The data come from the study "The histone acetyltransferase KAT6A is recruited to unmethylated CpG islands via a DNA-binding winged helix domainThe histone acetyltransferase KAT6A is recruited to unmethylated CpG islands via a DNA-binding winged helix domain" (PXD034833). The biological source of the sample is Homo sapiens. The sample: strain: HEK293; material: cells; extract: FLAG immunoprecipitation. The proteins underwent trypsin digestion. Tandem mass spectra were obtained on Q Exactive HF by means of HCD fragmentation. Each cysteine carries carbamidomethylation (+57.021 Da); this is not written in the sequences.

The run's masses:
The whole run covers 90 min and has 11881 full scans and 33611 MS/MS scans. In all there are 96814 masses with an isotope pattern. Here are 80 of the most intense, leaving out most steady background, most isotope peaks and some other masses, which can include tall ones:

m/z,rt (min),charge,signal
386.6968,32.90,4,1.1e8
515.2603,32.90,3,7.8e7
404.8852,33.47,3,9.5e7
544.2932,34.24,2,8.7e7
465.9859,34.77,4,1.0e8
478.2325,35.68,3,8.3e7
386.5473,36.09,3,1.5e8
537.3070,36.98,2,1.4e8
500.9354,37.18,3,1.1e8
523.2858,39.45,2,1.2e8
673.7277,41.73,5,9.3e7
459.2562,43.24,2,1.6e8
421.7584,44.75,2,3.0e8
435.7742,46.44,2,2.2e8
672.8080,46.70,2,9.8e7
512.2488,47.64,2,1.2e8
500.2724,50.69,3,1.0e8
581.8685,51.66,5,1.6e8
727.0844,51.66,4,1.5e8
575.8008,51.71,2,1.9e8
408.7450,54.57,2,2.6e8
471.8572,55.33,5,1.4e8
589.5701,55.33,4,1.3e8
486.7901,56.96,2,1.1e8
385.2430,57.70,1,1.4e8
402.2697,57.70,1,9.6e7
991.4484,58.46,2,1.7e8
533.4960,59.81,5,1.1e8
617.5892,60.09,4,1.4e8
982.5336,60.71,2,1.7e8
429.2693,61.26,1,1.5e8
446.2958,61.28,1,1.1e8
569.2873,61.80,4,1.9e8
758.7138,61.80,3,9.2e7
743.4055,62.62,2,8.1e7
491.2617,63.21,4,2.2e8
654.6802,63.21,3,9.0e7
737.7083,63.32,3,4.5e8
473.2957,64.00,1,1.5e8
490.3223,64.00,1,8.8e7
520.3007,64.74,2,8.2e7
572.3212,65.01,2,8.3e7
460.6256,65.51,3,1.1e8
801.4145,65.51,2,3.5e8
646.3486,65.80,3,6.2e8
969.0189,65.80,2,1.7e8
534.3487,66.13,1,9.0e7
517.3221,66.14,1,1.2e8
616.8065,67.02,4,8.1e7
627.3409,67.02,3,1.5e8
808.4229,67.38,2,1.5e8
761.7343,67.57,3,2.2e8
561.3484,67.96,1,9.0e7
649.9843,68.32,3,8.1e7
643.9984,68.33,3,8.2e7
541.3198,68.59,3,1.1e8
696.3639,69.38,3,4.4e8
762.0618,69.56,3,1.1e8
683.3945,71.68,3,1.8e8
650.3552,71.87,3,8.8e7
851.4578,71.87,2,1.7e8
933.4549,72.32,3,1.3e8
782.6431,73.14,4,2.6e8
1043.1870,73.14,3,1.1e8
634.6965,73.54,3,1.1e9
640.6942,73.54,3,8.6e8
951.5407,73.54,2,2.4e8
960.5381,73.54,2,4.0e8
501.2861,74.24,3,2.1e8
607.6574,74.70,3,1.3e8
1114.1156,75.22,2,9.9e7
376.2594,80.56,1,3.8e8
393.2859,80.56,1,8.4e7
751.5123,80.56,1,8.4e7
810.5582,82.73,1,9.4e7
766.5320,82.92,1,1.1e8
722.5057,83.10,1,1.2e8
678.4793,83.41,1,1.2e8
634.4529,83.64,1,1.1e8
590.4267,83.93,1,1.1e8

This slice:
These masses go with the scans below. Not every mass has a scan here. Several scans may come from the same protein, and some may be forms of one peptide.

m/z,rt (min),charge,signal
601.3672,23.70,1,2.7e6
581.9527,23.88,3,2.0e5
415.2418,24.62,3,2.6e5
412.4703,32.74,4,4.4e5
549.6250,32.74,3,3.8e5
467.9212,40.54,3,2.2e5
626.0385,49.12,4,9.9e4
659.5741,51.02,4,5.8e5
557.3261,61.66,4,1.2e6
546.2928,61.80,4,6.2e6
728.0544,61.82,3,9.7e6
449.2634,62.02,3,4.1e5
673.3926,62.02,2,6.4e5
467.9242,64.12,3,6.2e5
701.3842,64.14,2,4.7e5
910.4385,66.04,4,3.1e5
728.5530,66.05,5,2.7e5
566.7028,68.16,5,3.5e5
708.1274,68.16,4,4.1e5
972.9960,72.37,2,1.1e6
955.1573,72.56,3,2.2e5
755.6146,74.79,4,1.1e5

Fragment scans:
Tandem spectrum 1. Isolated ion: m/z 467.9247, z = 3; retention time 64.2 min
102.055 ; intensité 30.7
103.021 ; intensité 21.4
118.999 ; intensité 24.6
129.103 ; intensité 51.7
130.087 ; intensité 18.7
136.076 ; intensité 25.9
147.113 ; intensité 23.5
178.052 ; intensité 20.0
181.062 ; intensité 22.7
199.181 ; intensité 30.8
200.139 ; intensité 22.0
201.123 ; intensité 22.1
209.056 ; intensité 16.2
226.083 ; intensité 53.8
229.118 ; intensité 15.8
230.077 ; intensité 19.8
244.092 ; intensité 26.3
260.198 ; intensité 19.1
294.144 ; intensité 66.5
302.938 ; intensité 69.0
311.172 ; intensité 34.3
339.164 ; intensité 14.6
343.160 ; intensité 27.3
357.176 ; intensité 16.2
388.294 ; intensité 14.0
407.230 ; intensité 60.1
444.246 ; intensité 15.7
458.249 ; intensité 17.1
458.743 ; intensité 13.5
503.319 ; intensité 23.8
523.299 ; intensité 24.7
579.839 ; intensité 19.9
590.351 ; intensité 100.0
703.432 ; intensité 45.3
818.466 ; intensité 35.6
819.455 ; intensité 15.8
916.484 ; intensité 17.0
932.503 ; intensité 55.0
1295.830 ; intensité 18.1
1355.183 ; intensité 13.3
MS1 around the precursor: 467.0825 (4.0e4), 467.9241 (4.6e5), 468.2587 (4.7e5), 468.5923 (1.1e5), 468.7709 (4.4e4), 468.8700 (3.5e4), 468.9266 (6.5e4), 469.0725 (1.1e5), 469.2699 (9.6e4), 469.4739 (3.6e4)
Peptide matches:
* ENIINDLSDKLK (99%)
Fragment matches: {"590.35": "y5+", "932.50": "y8+", "226.08": "b2-H2O+", "129.10": "y1-H2O+", "703.43": "y6+", "818.47": "y7+", "102.06": "a1+", "343.16": "int IND", "244.09": "b2+", "523.30": "y9++", "503.32": "y4+", "147.11": "y1+", "201.12": "int LS", "579.84": "y10++", "230.08": "int ND", "260.20": "y2+", "130.09": "y1-NH3+", "458.25": "y8-NH3++", "357.18": "b3+", "229.12": "int DL", "444.25": "int LSDK", "339.16": "b3-H2O+", "388.29": "y3+"}

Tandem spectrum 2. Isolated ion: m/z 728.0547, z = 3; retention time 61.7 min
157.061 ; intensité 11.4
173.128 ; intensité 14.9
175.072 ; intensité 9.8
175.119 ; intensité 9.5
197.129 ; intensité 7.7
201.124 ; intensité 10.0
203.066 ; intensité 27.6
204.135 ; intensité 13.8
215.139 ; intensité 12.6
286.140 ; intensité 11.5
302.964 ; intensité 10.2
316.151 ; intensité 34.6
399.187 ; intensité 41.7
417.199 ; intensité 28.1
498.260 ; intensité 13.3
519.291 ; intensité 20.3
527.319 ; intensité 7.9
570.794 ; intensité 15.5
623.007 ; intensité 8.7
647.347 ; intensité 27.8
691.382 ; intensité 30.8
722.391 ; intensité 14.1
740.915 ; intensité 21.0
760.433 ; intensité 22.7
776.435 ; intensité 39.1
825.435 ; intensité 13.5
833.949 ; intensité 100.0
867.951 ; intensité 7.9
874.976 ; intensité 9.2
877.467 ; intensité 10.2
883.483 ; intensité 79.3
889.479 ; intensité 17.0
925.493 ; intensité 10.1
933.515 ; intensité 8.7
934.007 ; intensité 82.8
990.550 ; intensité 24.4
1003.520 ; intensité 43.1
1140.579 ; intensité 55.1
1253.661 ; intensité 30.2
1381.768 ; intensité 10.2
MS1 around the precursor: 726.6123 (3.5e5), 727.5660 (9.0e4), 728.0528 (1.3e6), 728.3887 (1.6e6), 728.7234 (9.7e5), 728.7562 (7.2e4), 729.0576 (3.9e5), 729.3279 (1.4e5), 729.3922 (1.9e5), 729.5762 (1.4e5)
Peptide matches:
* SDLTVDAVKLHNELQSGSLR (99%)
Fragment matches: {"833.95": "y15++", "934.01": "y17++", "883.48": "y16++", "1140.58": "y10+", "1003.52": "y9+", "399.19": "b4-H2O+", "776.44": "y14++", "316.15": "b3+", "691.38": "y12++", "1253.66": "y11+", "417.20": "b4+", "647.35": "y6+", "203.07": "b2+", "990.55": "y18++", "760.43": "y7+", "740.92": "y13++", "519.29": "y5+", "889.48": "y8+", "570.79": "y10++", "173.13": "int TV-CO", "825.44": "y15-NH3++", "498.26": "b5-H2O+", "215.14": "int LT", "286.14": "int VDA", "1381.77": "y12+", "925.49": "y17-NH3++", "201.12": "int TV", "175.07": "a2+", "175.12": "y1+", "874.98": "y16-NH3++", "623.01": "y17+++", "197.13": "int LT-H2O"}

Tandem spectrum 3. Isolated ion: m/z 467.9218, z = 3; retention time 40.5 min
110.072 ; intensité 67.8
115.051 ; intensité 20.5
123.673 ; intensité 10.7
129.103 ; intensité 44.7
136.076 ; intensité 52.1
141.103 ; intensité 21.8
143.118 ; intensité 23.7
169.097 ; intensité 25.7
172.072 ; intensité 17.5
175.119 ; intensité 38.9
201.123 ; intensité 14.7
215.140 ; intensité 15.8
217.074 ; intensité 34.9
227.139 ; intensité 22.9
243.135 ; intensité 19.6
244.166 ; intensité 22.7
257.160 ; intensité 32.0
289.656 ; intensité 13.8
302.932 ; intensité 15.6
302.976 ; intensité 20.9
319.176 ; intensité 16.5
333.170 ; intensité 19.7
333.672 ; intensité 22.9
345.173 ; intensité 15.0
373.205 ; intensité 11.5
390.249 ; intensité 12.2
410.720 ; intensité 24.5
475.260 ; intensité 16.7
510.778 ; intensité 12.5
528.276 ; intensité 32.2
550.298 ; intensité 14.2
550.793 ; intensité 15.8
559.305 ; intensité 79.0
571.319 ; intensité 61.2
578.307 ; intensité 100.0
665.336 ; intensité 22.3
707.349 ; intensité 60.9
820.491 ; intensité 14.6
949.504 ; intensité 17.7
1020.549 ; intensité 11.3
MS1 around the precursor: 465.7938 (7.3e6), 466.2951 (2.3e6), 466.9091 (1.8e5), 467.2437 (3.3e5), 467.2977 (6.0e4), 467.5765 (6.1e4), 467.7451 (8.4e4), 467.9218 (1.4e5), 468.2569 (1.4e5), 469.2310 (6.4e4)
Peptide matches:
* GGGLPATFNKNTPK (90%)
Fragment matches: {"559.31": "y10++", "129.10": "y1-H2O+", "227.14": "y2-NH3+", "244.17": "y2+", "115.05": "b2+", "949.50": "y8+", "172.07": "b3+", "475.26": "y8++", "550.79": "y10-NH3++", "550.30": "y10-H2O++", "510.78": "y9++", "1020.55": "y9+"}

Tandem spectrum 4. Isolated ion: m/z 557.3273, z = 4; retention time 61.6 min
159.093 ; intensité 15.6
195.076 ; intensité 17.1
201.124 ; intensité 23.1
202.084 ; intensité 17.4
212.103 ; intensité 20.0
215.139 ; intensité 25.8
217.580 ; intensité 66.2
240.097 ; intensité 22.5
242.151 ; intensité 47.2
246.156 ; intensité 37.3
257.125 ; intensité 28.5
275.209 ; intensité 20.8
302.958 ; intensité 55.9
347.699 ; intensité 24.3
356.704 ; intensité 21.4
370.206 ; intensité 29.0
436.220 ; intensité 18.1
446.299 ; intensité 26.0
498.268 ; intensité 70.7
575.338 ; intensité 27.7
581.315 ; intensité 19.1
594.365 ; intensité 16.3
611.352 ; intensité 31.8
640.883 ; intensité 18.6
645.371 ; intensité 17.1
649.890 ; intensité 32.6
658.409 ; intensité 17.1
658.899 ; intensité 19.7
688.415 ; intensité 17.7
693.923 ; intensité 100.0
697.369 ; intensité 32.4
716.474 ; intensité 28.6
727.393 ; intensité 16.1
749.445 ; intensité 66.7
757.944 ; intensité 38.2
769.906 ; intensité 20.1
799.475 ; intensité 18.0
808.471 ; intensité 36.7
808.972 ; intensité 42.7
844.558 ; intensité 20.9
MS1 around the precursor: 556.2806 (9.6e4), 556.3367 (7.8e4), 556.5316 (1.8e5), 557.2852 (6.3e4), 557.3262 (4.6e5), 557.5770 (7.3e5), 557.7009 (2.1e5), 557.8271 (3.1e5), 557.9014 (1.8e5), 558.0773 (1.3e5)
Peptide matches:
* LQQQLTQAQETLKSLGALKK (99%)
Fragment matches: {"693.92": "y13++", "498.27": "b4+", "749.45": "y14-NH3++", "242.15": "b2+", "808.97": "y15++ iso1", "757.94": "y14++", "808.47": "y15++", "649.89": "y12-NH3++", "611.35": "b5+", "370.21": "b3+", "716.47": "y7+", "257.13": "int QQ", "215.14": "int LT", "201.12": "int SL", "844.56": "y8+", "275.21": "y2+", "799.48": "y15-H2O++", "658.41": "y12++", "594.37": "y11++"}

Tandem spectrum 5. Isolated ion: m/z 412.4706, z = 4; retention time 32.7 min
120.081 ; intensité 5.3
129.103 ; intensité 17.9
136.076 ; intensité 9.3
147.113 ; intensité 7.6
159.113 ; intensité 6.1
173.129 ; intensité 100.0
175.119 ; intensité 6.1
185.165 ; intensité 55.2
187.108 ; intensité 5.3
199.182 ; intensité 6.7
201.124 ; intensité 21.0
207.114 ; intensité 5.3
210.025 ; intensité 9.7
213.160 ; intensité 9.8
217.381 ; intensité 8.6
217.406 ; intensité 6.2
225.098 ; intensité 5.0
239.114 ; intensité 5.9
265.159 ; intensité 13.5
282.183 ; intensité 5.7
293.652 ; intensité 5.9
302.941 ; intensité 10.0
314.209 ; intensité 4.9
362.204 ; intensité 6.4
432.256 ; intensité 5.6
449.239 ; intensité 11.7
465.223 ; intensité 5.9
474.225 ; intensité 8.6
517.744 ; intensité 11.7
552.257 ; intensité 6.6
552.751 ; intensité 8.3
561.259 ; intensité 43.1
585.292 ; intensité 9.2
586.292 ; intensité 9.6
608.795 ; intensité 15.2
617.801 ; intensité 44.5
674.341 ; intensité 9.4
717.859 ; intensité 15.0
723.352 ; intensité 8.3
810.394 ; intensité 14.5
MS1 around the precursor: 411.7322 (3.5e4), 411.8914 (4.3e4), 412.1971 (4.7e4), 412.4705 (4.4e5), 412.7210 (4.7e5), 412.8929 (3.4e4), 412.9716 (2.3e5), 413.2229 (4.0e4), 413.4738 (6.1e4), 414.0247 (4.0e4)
Peptide matches:
* IVSLLSSHSHHSSQK (99%)
Fragment matches: {"173.13": "int SL-CO", "185.17": "a2+", "617.80": "y11++", "561.26": "y10++", "201.12": "int SL", "129.10": "y1-H2O+", "608.80": "y11-H2O++", "717.86": "y13++", "810.39": "y7+", "517.74": "y9++", "449.24": "y4+", "213.16": "b2+", "586.29": "y5+", "674.34": "y12++", "474.23": "y8++", "723.35": "y6+", "552.75": "y10-NH3++", "147.11": "y1+", "552.26": "y10-H2O++", "362.20": "y3+", "159.11": "int VS-CO", "293.65": "y5++", "465.22": "y8-H2O++", "282.18": "b3-H2O+", "187.11": "int VS", "225.10": "int SH", "314.21": "int SLL"}

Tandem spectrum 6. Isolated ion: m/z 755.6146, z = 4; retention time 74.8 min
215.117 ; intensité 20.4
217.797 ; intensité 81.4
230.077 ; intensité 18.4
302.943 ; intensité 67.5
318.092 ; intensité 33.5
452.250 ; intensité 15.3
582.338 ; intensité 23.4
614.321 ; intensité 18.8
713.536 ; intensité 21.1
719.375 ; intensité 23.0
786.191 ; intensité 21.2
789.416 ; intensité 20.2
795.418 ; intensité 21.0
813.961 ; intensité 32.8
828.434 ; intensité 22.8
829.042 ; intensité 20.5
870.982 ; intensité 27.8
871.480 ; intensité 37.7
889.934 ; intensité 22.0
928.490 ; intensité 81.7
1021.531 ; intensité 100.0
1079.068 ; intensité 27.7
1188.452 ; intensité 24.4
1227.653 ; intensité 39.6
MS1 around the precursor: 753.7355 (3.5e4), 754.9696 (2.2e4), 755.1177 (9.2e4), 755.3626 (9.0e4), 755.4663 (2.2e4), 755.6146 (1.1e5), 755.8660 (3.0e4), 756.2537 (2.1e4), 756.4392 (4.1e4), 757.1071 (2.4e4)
Peptide matches:
* GTGQSDDSDIWDDTALIKAYDKAVASFK isolated at M+2 (55%)
Fragment matches: {"1021.53": "y18++", "928.49": "y17++", "871.48": "y16++ iso1", "318.09": "int SDD", "870.98": "y16++", "452.25": "y4+"}

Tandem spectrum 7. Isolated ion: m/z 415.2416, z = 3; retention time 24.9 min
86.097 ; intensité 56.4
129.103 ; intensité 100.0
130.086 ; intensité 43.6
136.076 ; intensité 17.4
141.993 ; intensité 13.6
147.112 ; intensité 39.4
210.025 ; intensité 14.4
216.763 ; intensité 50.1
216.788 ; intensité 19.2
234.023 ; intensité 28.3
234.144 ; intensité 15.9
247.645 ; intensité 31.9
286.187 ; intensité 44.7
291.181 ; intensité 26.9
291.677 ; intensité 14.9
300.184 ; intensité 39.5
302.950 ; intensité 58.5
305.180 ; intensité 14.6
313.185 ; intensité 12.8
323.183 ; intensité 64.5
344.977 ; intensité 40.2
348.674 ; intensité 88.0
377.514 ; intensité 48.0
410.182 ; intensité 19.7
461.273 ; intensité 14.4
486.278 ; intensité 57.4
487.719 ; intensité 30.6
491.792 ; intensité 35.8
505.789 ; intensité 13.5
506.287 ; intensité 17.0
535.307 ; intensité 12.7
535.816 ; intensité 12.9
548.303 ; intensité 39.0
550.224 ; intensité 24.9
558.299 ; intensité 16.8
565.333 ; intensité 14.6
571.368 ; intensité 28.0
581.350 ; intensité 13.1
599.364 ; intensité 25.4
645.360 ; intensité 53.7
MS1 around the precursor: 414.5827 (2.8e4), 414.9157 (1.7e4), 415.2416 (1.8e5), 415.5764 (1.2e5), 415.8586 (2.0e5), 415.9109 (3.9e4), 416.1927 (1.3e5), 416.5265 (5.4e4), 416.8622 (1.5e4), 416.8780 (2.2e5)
Peptide matches:
* GRSGKLPSGVSAK (98%)
Fragment matches: {"129.10": "y1-H2O+", "323.18": "y7++", "486.28": "b5+", "86.10": "L/I immonium", "645.36": "y7+", "130.09": "y1-NH3+", "300.18": "b6++", "147.11": "y1+", "548.30": "y6+", "571.37": "a6+", "291.18": "b6-H2O++", "599.36": "b6+", "291.68": "b6-NH3++", "305.18": "y3+", "461.27": "y5+", "581.35": "b6-H2O+"}

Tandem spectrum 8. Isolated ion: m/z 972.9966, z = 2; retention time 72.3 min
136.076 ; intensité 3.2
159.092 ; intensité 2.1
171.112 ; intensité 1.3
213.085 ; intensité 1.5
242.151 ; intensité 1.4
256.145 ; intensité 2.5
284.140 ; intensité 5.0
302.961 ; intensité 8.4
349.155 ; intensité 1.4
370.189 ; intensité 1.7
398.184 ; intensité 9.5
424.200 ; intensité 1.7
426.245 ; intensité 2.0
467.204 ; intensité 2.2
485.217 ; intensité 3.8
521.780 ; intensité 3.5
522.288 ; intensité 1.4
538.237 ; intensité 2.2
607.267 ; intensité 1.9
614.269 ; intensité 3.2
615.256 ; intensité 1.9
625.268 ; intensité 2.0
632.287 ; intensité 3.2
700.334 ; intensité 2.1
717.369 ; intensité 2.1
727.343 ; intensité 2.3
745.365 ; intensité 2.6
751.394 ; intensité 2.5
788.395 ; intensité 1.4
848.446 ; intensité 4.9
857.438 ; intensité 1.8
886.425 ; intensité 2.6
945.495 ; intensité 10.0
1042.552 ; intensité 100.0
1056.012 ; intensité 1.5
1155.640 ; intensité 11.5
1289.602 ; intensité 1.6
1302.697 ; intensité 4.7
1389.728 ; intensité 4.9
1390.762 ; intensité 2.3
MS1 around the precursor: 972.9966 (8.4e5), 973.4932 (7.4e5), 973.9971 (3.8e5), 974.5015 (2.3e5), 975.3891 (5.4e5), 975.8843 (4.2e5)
Peptide matches:
* SAPWNSFLPPPPPMPGPR (90%)
Fragment matches: {"1042.55": "y10+", "1155.64": "y11+", "945.50": "y9+", "398.18": "int PWN", "284.14": "int PW", "1389.73": "y13+", "848.45": "y8+", "1302.70": "y12+", "485.22": "int PWNS", "521.78": "y10++", "632.29": "int PWNSF", "886.43": "b8-NH3+", "745.37": "int PWNSFL", "256.15": "int PW-CO", "751.39": "y7+", "538.24": "b5-H2O+", "159.09": "W immonium", "625.27": "b6-H2O+", "426.25": "y4+", "424.20": "b4-H2O+"}

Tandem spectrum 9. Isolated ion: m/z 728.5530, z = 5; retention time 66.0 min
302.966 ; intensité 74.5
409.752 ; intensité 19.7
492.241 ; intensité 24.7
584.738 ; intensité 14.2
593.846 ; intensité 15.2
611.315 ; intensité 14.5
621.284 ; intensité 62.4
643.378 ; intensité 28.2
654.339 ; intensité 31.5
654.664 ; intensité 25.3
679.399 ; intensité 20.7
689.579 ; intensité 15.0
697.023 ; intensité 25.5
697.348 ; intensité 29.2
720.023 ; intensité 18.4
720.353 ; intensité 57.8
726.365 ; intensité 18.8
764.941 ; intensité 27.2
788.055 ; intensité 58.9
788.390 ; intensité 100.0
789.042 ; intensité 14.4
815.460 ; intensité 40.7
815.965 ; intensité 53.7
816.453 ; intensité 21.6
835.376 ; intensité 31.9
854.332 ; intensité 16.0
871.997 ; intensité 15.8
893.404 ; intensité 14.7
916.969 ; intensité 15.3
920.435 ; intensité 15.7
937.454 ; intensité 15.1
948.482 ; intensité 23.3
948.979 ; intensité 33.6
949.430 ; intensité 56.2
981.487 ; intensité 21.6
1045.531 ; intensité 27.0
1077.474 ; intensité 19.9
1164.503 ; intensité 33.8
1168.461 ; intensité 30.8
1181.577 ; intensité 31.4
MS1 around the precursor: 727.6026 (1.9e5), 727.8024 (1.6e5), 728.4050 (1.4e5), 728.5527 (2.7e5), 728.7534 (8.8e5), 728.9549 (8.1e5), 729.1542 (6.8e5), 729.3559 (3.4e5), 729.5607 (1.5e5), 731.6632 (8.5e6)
Peptide matches:
* RHPSIKVTAEDFVHDVEQSADISQNDVEETSR (90%)
Fragment matches: {"788.39": "b21+++ iso1", "621.28": "y5+", "788.06": "b21+++", "720.35": "y6+", "949.43": "y8+", "1164.50": "y10+", "835.38": "y7+", "654.34": "b17+++", "1181.58": "b21++", "697.02": "b18+++", "492.24": "y4+", "1077.47": "y9+", "409.75": "b7++", "611.32": "b16+++"}

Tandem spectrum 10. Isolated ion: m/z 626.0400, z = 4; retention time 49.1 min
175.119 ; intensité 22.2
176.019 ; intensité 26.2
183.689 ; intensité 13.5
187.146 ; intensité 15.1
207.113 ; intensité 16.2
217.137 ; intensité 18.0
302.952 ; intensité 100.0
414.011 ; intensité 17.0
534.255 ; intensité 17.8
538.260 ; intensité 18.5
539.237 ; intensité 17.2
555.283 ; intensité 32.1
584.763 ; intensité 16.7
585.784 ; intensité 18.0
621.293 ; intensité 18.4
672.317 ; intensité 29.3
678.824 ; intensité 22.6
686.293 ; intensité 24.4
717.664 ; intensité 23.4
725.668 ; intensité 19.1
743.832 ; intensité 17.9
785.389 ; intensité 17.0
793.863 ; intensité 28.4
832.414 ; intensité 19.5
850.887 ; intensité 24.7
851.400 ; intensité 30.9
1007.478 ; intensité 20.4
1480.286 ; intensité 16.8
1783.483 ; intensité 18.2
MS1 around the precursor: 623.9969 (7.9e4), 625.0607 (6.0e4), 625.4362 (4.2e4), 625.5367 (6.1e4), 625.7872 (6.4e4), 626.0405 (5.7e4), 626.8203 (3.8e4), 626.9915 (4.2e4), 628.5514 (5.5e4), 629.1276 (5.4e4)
Peptide matches:
* FSDHGAALNTEKRFPCEFCGR isolated at M+2 (90%)
Fragment matches: {"793.86": "y12++", "850.89": "y13++", "686.29": "b7+", "678.82": "y10++", "175.12": "y1+", "538.26": "y18++++", "621.29": "precursor-NH3++++", "539.24": "y4+", "207.11": "a2+"}

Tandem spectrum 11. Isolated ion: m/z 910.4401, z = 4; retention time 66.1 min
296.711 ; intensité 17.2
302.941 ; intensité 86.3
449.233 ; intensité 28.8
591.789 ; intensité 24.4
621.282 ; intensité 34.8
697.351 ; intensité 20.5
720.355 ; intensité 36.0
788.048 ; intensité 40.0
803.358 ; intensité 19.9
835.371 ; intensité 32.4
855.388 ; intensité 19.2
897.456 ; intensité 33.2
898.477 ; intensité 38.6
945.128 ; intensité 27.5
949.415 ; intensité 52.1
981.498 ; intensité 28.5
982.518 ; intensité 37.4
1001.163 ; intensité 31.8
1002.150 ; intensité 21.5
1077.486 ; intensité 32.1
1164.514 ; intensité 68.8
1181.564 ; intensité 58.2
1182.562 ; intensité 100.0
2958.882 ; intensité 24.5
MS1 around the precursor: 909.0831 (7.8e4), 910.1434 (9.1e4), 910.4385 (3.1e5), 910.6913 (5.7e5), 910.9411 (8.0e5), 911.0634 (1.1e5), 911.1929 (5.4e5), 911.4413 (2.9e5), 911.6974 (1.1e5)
Same neutral mass as scan 9, in a different charge state and at about the same time. Shared peaks include that scan's b21++, b21+++, y5+, y6+, y7+, y8+, y9+ and y10+.
Peptide matches:
* RHPSIKVTAEDFVHDVEQSADISQNDVEETSR (60%)
Fragment matches: {"1164.51": "y10+", "1181.56": "b21++", "949.42": "y8+", "788.05": "b21+++", "720.36": "y6+", "621.28": "y5+", "897.46": "b24+++", "835.37": "y7+", "1077.49": "y9+"}

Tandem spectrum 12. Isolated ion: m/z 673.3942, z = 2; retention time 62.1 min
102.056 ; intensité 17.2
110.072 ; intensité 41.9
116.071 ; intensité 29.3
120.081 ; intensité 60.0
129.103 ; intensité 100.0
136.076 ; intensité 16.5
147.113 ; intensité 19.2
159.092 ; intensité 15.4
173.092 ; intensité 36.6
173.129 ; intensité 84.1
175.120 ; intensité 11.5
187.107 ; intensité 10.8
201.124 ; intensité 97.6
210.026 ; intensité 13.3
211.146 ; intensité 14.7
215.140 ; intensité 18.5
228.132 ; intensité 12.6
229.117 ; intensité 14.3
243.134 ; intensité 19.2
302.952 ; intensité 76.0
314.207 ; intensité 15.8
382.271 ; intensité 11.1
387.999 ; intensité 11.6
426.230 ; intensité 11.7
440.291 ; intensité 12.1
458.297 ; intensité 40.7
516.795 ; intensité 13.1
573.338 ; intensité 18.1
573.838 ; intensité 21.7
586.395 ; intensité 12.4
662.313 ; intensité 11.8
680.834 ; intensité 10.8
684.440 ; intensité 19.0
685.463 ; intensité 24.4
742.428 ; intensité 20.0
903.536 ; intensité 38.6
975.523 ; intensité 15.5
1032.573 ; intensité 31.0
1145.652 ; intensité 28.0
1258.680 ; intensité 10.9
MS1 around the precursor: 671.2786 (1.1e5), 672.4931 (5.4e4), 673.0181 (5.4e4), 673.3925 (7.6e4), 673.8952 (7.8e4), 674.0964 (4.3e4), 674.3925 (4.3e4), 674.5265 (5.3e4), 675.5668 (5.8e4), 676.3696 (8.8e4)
Peptide matches:
* SILESMVKPLTK (99%)
Fragment matches: {"129.10": "y1-H2O+", "201.12": "b2+", "173.13": "a2+", "458.30": "y4+", "903.54": "y8+", "1032.57": "y9+", "1145.65": "y10+", "685.46": "y6+", "573.84": "y10++ iso1", "147.11": "y1+", "243.13": "int LE", "215.14": "int LT", "573.34": "y10++", "102.06": "E immonium", "314.21": "b3+", "211.15": "int PL", "516.80": "y9++", "586.40": "y5+", "440.29": "y4-H2O+"}

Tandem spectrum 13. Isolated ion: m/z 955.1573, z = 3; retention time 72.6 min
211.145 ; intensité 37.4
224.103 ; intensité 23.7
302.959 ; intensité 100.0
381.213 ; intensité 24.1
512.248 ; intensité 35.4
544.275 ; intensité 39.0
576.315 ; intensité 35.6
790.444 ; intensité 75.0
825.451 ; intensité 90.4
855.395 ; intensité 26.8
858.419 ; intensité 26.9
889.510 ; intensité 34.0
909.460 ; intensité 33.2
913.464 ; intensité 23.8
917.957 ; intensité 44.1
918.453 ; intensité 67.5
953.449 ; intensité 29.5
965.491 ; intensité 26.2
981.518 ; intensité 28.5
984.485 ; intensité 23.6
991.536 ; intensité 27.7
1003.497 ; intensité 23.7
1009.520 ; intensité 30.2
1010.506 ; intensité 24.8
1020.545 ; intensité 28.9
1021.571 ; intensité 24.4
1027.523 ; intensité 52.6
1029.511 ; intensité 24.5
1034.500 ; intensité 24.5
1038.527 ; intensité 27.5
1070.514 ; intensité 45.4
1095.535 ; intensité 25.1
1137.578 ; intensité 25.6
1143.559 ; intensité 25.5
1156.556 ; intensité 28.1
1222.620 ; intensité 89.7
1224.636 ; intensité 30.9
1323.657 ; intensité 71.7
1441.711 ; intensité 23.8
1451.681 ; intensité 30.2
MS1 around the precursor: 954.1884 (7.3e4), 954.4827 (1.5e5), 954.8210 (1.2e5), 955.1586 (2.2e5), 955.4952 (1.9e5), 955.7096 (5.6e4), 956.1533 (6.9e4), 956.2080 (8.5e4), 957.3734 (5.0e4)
Peptide matches: no confident match

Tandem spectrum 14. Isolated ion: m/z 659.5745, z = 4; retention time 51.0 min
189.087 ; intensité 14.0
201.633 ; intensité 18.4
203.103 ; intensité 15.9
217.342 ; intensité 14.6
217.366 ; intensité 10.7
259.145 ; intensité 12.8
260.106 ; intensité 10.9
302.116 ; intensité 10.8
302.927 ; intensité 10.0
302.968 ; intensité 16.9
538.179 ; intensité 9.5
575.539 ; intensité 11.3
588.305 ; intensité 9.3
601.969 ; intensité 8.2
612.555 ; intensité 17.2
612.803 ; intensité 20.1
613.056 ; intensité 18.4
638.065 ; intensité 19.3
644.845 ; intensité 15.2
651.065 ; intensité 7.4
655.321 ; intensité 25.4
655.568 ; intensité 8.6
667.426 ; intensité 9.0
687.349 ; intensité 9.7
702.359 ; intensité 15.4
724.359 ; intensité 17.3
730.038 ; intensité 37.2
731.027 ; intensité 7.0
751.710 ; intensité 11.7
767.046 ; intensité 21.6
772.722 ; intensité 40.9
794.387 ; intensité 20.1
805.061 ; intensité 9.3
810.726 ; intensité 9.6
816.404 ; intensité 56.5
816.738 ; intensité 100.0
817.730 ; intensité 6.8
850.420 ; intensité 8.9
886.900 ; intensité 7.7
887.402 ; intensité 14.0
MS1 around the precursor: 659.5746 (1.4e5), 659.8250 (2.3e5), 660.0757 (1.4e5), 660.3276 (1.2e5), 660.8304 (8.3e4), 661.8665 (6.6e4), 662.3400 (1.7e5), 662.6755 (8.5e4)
Peptide matches:
* STMQQQERDKDLIESLSEDRAR (90%)
Fragment matches: {"816.74": "y20+++ iso1", "816.40": "y20+++", "772.72": "y19+++", "730.04": "y18+++", "655.32": "precursor-NH3++++", "612.80": "y20++++ iso1", "201.63": "y3++", "613.06": "y20++++ iso2", "612.56": "y20++++", "702.36": "y12++", "644.85": "y11++", "189.09": "b2+", "887.40": "b15-NH3++ iso1", "259.15": "y4++", "302.12": "b3-H2O+", "687.35": "y17+++", "588.31": "y10++", "655.57": "precursor-NH3++++ iso1", "886.90": "b15-NH3++"}

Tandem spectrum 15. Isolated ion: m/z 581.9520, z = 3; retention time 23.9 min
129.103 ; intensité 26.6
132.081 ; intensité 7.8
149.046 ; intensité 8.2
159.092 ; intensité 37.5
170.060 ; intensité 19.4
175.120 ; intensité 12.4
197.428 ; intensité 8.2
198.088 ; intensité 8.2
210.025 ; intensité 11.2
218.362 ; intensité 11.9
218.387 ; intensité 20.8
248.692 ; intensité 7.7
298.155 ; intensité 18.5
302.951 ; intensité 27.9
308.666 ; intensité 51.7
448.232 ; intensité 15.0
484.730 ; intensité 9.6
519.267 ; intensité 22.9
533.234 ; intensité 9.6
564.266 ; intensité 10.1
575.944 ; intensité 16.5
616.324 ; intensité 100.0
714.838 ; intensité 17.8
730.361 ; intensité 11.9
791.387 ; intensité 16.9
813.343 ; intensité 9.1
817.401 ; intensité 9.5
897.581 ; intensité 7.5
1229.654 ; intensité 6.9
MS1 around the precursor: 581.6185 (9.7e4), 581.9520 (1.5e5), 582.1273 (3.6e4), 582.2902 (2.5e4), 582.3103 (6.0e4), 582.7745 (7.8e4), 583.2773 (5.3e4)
Peptide matches:
* WKKGHSSDSNPAICR isolated at M+1 (99%)
Fragment matches: {"616.32": "y5+", "308.67": "y5++", "159.09": "W immonium", "519.27": "y4+", "298.16": "b2-NH3+", "714.84": "y13++", "575.94": "precursor-NH3+++", "448.23": "y3+", "175.12": "y1+", "730.36": "y6+", "564.27": "b10++", "817.40": "y7+"}

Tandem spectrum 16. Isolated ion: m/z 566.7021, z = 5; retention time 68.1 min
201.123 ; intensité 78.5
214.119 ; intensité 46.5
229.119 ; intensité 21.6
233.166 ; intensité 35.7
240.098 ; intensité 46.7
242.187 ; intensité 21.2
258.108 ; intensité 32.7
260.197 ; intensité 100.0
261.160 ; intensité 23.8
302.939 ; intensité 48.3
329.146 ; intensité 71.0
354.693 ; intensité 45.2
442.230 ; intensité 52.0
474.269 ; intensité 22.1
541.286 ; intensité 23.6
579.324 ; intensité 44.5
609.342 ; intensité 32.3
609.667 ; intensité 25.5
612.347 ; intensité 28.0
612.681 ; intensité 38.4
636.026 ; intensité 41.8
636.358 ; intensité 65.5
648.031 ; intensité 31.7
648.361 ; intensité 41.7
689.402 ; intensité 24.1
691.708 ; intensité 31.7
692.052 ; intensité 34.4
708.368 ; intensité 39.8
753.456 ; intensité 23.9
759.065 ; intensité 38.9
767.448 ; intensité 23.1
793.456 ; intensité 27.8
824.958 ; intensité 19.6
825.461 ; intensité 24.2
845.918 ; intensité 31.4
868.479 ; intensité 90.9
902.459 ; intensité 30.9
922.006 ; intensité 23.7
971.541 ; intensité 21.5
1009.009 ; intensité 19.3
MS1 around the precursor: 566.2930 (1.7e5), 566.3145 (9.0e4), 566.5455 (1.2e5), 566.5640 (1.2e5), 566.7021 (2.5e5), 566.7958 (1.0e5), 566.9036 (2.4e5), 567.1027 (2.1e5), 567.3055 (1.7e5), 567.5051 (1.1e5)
Peptide matches:
* NVDLLSDMVQEHDEPILKHLKDIK (90%)
Fragment matches: {"260.20": "y2+", "329.15": "b3+", "442.23": "b4+", "214.12": "b2+", "648.36": "y16+++ iso1", "759.07": "y19+++", "648.03": "y16+++", "691.71": "y17+++", "793.46": "y13++", "753.46": "y6+", "922.01": "y15++", "971.54": "y16++", "242.19": "y2-H2O+"}

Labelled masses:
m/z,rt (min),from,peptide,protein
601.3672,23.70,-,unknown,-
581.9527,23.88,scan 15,WKKGHSSDSNPAICR isolated at M+1,RRP12
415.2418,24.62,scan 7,GRSGKLPSGVSAK,RRP12
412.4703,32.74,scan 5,IVSLLSSHSHHSSQK,ZNF462
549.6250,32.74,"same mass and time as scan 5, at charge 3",IVSLLSSHSHHSSQK,ZNF462
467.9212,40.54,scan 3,GGGLPATFNKNTPK,ZNF462
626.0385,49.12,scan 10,FSDHGAALNTEKRFPCEFCGR isolated at M+2,ZNF462
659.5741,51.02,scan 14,STMQQQERDKDLIESLSEDRAR,RB1CC1
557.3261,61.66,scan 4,LQQQLTQAQETLKSLGALKK,TBL2
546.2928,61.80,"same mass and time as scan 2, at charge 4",SDLTVDAVKLHNELQSGSLR,RRP12
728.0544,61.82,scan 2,SDLTVDAVKLHNELQSGSLR,RRP12
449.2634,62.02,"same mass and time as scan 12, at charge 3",SILESMVKPLTK,ZNF462
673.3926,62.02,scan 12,SILESMVKPLTK,ZNF462
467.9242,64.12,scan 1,ENIINDLSDKLK,RB1CC1
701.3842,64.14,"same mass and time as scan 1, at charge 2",ENIINDLSDKLK,RB1CC1
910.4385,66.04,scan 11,RHPSIKVTAEDFVHDVEQSADISQNDVEETSR (uncertain),"ZNF462, if the peptide is right"
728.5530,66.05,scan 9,RHPSIKVTAEDFVHDVEQSADISQNDVEETSR,ZNF462
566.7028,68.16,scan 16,NVDLLSDMVQEHDEPILKHLKDIK,NAP1L1
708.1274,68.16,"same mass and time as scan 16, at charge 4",NVDLLSDMVQEHDEPILKHLKDIK,NAP1L1
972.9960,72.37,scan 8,SAPWNSFLPPPPPMPGPR,SMN1
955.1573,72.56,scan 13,unknown,-
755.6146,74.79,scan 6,GTGQSDDSDIWDDTALIKAYDKAVASFK isolated at M+2 (uncertain),"SMN1, if the peptide is right"

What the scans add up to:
- Scans 1 and 14: 2 peptides of RB1-inducible coiled-coil protein 1 (RB1CC1, Q8TDY2). These scans cover residues 1344-1377 of its 1594 residues.
- Scans 2, 7 and 15: 3 peptides of RRP12-like protein (RRP12, Q5JTH9). These scans cover residues 2-14, 18-32 and 49-68 of its 1297 residues.
- Scans 3, 5, 9, 10 and 12: 5 peptides of Zinc finger protein 462 (ZNF462, Q96JM2). These scans cover residues 227-238, 997-1010, 1537-1568, 2117-2131 and 2401-2421 of its 2506 residues. Scan 11 may belong here too.